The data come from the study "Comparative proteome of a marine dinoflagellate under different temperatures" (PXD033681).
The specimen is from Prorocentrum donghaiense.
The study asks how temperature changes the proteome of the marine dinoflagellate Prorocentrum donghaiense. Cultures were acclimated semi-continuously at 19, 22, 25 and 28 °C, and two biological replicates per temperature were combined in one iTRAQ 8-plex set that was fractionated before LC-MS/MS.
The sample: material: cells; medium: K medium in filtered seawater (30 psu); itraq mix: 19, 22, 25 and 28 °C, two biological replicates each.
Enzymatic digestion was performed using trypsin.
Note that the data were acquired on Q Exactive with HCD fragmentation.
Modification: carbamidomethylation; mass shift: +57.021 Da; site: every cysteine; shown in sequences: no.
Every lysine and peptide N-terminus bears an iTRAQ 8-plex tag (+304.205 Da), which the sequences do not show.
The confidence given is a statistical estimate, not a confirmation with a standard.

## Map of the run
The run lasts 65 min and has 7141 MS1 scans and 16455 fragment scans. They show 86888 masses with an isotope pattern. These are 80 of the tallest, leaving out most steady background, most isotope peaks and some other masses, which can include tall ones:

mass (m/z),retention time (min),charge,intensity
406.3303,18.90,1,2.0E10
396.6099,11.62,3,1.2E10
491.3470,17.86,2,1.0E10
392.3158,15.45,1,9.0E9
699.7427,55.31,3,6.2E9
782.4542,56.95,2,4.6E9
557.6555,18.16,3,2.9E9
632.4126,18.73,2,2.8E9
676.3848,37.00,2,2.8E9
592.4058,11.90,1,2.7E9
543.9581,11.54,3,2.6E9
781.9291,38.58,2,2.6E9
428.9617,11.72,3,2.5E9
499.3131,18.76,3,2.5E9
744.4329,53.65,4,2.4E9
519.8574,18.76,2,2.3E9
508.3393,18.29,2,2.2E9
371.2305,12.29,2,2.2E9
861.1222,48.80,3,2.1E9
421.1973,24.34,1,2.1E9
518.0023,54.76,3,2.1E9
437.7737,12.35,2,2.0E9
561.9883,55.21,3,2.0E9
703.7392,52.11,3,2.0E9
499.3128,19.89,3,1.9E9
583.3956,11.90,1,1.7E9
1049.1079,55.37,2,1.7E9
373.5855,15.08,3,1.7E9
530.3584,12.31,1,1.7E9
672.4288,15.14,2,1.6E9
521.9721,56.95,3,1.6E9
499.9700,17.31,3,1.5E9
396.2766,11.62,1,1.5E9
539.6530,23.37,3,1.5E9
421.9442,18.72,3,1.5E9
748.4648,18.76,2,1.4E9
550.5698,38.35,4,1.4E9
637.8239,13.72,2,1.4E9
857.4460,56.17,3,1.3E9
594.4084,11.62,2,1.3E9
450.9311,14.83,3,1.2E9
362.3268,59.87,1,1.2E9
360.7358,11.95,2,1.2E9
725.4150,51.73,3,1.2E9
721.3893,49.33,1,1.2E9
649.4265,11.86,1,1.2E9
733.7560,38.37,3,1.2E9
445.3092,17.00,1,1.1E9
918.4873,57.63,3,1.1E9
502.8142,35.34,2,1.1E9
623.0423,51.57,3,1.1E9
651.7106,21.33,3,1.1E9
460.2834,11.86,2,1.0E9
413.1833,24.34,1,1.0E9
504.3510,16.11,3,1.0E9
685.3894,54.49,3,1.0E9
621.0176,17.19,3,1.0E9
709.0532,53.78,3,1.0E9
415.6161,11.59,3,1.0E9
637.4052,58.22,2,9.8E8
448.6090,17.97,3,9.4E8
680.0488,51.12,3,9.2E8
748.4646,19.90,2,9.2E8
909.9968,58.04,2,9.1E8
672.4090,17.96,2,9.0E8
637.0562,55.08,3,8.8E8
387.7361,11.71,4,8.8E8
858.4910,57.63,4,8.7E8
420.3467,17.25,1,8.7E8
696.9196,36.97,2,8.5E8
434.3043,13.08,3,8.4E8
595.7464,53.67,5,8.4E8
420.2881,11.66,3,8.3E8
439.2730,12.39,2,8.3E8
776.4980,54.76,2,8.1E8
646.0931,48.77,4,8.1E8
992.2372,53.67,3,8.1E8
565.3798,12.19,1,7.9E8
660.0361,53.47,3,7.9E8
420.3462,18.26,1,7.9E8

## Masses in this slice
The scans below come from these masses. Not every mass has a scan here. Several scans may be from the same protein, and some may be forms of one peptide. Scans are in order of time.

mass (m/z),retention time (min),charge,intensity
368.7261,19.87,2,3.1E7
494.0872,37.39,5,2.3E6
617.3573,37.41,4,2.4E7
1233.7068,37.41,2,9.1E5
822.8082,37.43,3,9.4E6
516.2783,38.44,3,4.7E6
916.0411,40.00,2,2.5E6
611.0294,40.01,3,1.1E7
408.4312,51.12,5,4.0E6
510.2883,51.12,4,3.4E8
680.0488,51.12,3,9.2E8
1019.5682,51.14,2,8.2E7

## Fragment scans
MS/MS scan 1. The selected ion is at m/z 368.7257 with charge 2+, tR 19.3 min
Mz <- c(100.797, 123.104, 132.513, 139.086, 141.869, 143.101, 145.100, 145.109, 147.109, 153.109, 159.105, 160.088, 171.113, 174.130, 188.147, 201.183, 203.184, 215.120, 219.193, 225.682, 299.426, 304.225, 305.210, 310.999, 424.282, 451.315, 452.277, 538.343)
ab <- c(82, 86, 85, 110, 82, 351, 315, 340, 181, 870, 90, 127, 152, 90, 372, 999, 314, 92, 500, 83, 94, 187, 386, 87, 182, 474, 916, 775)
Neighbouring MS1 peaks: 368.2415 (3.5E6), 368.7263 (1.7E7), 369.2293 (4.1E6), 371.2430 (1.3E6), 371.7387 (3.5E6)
Candidate sequences: unknown

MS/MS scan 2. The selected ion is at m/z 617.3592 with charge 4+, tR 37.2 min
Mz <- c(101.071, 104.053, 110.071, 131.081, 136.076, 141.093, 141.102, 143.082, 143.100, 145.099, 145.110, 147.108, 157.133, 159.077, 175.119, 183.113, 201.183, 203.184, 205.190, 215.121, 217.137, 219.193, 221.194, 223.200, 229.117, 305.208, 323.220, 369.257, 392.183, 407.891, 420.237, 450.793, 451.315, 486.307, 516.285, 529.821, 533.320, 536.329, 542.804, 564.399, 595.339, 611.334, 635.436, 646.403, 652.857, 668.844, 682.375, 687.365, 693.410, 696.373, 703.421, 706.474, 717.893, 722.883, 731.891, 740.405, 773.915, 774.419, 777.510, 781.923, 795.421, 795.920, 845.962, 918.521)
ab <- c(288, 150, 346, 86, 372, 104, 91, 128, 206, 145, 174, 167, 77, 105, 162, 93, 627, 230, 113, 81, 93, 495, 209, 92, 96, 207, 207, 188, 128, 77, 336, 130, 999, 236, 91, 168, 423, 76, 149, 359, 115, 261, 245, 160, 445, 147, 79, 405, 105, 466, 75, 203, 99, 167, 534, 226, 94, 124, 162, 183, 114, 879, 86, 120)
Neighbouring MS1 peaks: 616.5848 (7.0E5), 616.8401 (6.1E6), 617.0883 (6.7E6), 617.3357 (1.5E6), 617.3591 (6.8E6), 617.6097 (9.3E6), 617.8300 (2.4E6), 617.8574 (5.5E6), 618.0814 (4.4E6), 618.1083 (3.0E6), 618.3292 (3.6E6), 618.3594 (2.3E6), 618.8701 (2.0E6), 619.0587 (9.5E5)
Candidate sequences:
  KYASMDSAQVAAALK (near certain, 99%)
Protein: methionine adenosyltransferase (PCOR1329_LOCUS9940, A0ABN9Q9A3, Prorocentrum cordatum)
Fragment ions:
451.315 y1
564.399 y2
635.436 y3
706.474 y4
777.510 y5
369.257 b1^2
450.793 b2^2
486.307 b3^2
529.821 b4^2
595.339 b5^2
652.857 b6^2
696.373 b7^2
731.891 b8^2
795.920 b9^2
687.365 b7-H2O^2
722.883 b8-H2O^2
131.081 AS-CO internal
143.082 AA internal
159.077 AS internal
101.071 Q immonium
104.053 M immonium
136.076 Y immonium

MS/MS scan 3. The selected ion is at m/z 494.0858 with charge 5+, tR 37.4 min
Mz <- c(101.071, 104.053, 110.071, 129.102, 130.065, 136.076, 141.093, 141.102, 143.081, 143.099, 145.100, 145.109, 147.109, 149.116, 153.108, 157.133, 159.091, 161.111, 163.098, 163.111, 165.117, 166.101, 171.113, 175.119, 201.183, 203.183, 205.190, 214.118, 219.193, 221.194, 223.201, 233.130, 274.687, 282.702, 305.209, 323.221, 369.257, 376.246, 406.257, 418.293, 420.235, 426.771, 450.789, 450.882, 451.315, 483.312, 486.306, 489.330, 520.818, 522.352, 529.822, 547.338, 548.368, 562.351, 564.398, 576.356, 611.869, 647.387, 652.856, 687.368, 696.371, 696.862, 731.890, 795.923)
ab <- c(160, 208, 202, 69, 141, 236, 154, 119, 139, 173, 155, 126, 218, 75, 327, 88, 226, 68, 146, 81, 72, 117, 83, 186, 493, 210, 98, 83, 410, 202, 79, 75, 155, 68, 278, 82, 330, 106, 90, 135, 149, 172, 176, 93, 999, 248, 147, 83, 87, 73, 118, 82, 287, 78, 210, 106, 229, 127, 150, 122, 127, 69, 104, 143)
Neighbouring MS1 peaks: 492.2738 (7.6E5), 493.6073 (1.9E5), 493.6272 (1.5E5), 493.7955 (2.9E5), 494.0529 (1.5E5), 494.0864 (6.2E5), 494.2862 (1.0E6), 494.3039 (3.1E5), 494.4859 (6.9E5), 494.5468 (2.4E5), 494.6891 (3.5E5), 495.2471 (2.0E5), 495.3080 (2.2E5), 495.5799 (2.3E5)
Same neutral mass as scan 2, in a different charge state and at about the same time. Recurring here: that scan's b3^2, b4^2, b6^2, b7^2, b8^2, b9^2, y1 and y2.
Candidate sequences:
  KYASMDSAQVAAALK (near certain, 99%)
Protein: methionine adenosyltransferase (PCOR1329_LOCUS9940, A0ABN9Q9A3, Prorocentrum cordatum)
Fragment ions:
451.315 y1
564.398 y2
282.702 y2^2
369.257 b1^2
450.789 b2^2
486.306 b3^2
529.822 b4^2
652.856 b6^2
696.371 b7^2
731.890 b8^2
795.923 b9^2
520.818 b4-H2O^2
687.368 b7-H2O^2
214.118 AAA internal
101.071 Q immonium
104.053 M immonium
136.076 Y immonium
305.209 whole tag

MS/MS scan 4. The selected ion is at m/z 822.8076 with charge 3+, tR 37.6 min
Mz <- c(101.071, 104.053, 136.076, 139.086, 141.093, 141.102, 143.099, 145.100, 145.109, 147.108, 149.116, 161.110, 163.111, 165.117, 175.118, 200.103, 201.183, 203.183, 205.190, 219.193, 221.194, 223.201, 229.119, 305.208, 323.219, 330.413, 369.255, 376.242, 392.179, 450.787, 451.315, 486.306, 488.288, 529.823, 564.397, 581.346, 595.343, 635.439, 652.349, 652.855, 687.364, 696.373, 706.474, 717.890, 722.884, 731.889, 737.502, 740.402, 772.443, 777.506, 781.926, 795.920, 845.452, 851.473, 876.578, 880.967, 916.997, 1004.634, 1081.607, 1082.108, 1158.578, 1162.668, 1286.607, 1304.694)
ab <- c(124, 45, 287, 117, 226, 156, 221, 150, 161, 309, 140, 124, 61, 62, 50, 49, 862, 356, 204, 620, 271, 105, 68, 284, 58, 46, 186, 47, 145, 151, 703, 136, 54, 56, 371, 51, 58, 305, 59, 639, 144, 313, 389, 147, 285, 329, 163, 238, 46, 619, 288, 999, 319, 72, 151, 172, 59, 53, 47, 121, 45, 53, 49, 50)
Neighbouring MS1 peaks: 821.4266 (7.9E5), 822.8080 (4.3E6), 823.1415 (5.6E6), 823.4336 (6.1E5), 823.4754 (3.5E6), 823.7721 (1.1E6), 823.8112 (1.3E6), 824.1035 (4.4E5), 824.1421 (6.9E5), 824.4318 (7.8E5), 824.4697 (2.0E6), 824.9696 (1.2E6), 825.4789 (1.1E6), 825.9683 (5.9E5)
The same neutral mass as scan 2, in a different charge state and at about the same time. Shared peaks include scan 2's b7^2, b8^2, b9^2, y1, y2, y3, y4 and y5.
Candidate sequences:
  KYASMDSAQVAAALK (near certain, 99%)
Protein: methionine adenosyltransferase (PCOR1329_LOCUS9940, A0ABN9Q9A3, Prorocentrum cordatum)
Fragment ions:
451.315 y1
564.397 y2
635.439 y3
706.474 y4
777.506 y5
876.578 y6
1004.634 y7
737.502 b1
369.255 b1^2
450.787 b2^2
486.306 b3^2
529.823 b4^2
595.343 b5^2
1304.694 b6
652.855 b6^2
696.373 b7^2
731.889 b8^2
795.920 b9^2
845.452 b10^2
880.967 b11^2
687.364 b7-H2O^2
722.884 b8-H2O^2
200.103 AQ internal
101.071 Q immonium
104.053 M immonium
136.076 Y immonium
305.208 whole tag

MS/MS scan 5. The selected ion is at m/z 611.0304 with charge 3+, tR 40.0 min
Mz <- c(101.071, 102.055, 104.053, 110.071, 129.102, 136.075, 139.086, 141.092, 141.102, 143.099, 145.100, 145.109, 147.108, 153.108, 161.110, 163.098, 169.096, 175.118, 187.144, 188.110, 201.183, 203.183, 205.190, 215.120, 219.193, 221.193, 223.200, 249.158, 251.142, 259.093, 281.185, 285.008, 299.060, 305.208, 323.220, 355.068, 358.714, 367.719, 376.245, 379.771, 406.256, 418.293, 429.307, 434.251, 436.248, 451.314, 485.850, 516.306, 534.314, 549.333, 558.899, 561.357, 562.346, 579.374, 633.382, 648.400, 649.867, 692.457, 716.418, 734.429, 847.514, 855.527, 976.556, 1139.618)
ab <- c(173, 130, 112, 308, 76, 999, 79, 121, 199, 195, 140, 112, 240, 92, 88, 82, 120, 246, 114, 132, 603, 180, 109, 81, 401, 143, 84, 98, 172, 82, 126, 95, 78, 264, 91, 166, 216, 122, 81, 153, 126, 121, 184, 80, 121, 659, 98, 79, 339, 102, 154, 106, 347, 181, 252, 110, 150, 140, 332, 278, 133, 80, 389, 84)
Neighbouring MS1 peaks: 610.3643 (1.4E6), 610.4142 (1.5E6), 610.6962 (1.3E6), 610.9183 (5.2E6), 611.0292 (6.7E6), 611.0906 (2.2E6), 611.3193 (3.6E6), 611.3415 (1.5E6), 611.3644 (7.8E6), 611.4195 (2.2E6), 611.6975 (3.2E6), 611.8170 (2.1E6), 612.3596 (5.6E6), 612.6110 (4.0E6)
Candidate sequences:
  TQVTIEYLQK (near certain, 99%)
Protein: methionine adenosyltransferase (PCOR1329_LOCUS9940, A0ABN9Q9A3, Prorocentrum cordatum)
Fragment ions:
451.314 y1
579.374 y2
692.457 y3
855.527 y4
549.333 y6^2
406.256 b1
534.314 b2
633.382 b3
734.429 b4
847.514 b5
976.556 b6
1139.618 b7
562.346 y2-NH3
516.306 b2-H2O
716.418 b4-H2O
101.071 Q immonium
102.055 E immonium
136.075 Y immonium
305.208 whole tag

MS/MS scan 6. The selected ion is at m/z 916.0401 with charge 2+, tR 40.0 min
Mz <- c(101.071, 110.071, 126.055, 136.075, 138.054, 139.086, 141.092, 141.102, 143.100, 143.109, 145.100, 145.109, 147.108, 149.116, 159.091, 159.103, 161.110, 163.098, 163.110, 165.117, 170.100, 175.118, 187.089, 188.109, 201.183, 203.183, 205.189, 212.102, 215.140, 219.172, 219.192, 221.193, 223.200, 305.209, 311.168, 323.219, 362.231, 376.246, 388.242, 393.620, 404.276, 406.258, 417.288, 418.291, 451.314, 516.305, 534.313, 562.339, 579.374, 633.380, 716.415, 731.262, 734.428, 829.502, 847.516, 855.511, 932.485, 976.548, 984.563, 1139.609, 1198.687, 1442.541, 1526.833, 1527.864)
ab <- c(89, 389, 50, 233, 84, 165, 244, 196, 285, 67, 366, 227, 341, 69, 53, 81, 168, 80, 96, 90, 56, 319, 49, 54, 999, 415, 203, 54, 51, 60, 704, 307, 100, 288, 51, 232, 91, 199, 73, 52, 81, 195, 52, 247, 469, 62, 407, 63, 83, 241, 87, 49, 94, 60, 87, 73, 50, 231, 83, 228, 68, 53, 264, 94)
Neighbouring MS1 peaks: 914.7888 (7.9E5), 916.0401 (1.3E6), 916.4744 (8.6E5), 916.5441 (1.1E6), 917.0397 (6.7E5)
The same neutral mass as scan 5, at another charge and at about the same time. Shared peaks include that scan's b3, b4, b5, b6, b7, y1, y2 and y4.
Candidate sequences:
  TQVTIEYLQK (near certain, 99%)
Protein: methionine adenosyltransferase (PCOR1329_LOCUS9940, A0ABN9Q9A3, Prorocentrum cordatum)
Fragment ions:
451.314 y1
579.374 y2
855.511 y4
984.563 y5
1198.687 y7
406.258 b1
534.313 b2
633.380 b3
734.428 b4
847.516 b5
976.548 b6
1139.609 b7
562.339 y2-NH3
516.305 b2-H2O
716.415 b4-H2O
829.502 b5-H2O
101.071 Q immonium
136.075 Y immonium
305.209 whole tag

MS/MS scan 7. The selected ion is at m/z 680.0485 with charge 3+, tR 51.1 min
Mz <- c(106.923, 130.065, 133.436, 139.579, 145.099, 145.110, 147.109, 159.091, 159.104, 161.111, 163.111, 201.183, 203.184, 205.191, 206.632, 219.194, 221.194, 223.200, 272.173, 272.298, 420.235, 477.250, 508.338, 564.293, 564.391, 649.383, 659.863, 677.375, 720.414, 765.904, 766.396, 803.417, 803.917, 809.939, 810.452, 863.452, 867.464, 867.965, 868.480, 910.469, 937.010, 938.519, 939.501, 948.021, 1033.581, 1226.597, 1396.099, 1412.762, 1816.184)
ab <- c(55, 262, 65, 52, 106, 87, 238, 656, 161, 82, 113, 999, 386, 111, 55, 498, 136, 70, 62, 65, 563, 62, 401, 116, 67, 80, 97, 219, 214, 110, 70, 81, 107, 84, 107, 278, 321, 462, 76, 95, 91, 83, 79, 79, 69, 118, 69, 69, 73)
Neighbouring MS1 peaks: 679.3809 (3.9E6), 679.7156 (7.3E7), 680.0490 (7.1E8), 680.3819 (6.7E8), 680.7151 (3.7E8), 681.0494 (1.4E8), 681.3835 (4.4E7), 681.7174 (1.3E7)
Candidate sequences:
  DGSLWWLRPDGK (near certain, 98%)
Protein: methionine adenosyltransferase (PCOR1329_LOCUS9940, A0ABN9Q9A3, Prorocentrum cordatum)
Fragment ions:
508.338 y2
720.414 y4
809.939 y11^2
420.235 b1
564.293 b3
677.375 b4
863.452 b5
659.863 b8^2
765.904 b10^2
649.383 a4
159.091 W immonium

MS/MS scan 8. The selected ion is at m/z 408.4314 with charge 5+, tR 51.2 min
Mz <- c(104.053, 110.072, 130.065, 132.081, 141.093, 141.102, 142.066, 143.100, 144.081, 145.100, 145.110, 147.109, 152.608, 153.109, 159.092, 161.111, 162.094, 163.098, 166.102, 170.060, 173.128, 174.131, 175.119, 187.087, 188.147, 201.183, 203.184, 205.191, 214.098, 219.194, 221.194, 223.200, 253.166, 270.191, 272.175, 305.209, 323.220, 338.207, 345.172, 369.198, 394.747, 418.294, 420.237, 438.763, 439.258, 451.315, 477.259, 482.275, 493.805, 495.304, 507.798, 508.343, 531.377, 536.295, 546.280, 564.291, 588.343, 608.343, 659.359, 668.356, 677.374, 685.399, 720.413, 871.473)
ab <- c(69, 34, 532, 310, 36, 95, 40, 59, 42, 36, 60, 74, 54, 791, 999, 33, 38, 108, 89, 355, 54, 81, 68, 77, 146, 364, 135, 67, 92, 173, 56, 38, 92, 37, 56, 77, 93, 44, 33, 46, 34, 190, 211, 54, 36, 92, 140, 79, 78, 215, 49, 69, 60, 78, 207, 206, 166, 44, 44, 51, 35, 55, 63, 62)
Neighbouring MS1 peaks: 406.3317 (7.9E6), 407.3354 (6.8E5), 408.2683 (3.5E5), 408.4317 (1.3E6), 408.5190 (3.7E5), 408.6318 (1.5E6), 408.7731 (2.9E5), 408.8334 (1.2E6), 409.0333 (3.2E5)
The same neutral mass as scan 7, at another charge and at about the same time. Recurring here: that scan's b1, b3, b4, y2 and y4.
Candidate sequences:
  DGSLWWLRPDGK (near certain, 99%)
Protein: methionine adenosyltransferase (PCOR1329_LOCUS9940, A0ABN9Q9A3, Prorocentrum cordatum)
Fragment ions:
451.315 y1
508.343 y2
720.413 y4
438.763 y5^2
495.304 y6^2
588.343 y7^2
420.237 b1
477.259 b2
564.291 b3
677.374 b4
546.280 b3-H2O
659.359 b4-H2O
536.295 a3
159.092 W immonium
305.209 whole tag

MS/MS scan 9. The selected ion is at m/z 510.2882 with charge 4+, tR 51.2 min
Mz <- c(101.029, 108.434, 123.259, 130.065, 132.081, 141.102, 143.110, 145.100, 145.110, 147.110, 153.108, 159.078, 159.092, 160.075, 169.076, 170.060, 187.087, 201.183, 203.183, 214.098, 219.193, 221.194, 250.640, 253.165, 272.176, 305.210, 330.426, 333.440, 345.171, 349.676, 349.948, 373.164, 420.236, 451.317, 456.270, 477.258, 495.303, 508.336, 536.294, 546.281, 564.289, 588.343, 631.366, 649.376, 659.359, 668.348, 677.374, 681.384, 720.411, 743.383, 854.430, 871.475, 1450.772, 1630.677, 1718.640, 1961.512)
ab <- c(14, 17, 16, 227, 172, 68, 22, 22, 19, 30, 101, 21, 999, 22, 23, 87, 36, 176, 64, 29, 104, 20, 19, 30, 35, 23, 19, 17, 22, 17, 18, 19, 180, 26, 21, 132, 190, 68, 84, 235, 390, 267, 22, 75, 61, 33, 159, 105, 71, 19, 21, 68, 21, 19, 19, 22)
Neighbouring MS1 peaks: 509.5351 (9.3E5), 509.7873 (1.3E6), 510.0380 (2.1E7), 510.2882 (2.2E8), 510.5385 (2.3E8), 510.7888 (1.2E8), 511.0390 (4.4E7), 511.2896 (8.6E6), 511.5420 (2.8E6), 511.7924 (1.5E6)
The same neutral mass as scan 7, in a different charge state and at about the same time. Shared peaks include that scan's b1, b3, b4, y2 and y4.
Candidate sequences:
  DGSLWWLRPDGK (near certain, 99%)
Protein: methionine adenosyltransferase (PCOR1329_LOCUS9940, A0ABN9Q9A3, Prorocentrum cordatum)
Fragment ions:
451.317 y1
508.336 y2
720.411 y4
495.303 y6^2
588.343 y7^2
681.384 y8^2
420.236 b1
477.258 b2
564.289 b3
677.374 b4
546.281 b3-H2O
659.359 b4-H2O
536.294 a3
649.376 a4
345.171 WW-CO internal
373.164 WW internal
456.270 WLR internal
159.092 W immonium
305.210 whole tag

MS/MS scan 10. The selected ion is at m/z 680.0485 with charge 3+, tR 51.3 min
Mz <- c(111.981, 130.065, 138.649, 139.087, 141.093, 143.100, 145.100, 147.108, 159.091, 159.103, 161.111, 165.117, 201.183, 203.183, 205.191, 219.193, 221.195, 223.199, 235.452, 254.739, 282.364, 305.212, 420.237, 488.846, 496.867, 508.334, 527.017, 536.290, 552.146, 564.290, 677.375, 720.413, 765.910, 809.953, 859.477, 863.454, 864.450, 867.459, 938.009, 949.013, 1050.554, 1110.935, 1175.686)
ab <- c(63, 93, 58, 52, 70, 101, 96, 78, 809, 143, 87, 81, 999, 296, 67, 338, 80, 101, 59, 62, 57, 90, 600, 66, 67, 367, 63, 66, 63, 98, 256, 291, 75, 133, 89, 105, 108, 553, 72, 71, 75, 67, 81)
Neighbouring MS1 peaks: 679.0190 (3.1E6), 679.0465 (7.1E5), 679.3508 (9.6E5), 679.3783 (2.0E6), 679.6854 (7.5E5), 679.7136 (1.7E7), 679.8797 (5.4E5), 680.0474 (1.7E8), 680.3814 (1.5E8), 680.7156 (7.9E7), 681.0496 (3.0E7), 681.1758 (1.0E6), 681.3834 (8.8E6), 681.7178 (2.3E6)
Same precursor as scan 7 and at about the same time. Shared peaks include scan 7's b1, b3, b4, b5, b10^2, y2, y4 and y11^2.
Candidate sequences:
  DGSLWWLRPDGK (near certain, 98%)
Protein: methionine adenosyltransferase (PCOR1329_LOCUS9940, A0ABN9Q9A3, Prorocentrum cordatum)
Fragment ions:
508.334 y2
720.413 y4
1175.686 y7
809.953 y11^2
420.237 b1
564.290 b3
677.375 b4
863.454 b5
765.910 b10^2
859.477 y5-NH3
536.290 a3
159.091 W immonium
305.212 whole tag
864.450 b5 isotope

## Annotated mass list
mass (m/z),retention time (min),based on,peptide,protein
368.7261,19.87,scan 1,not assigned,-
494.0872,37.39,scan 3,KYASMDSAQVAAALK,methionine adenosyltransferase (A0ABN9Q9A3)
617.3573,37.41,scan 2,KYASMDSAQVAAALK,methionine adenosyltransferase (A0ABN9Q9A3)
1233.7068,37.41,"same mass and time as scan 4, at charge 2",KYASMDSAQVAAALK,methionine adenosyltransferase (A0ABN9Q9A3)
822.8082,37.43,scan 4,KYASMDSAQVAAALK,methionine adenosyltransferase (A0ABN9Q9A3)
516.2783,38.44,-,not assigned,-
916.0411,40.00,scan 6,TQVTIEYLQK,methionine adenosyltransferase (A0ABN9Q9A3)
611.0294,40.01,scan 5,TQVTIEYLQK,methionine adenosyltransferase (A0ABN9Q9A3)
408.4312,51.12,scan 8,DGSLWWLRPDGK,methionine adenosyltransferase (A0ABN9Q9A3)
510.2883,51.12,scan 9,DGSLWWLRPDGK,methionine adenosyltransferase (A0ABN9Q9A3)
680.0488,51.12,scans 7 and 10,DGSLWWLRPDGK,methionine adenosyltransferase (A0ABN9Q9A3)
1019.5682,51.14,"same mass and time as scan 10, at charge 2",DGSLWWLRPDGK,methionine adenosyltransferase (A0ABN9Q9A3)

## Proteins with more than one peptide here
- Scans 2, 3, 4, 5, 6, 7, 8, 9 and 10: 3 peptides of methionine adenosyltransferase (PCOR1329_LOCUS9940, A0ABN9Q9A3, Prorocentrum cordatum). These scans cover residues 222-243 and 487-501 of its 984 residues.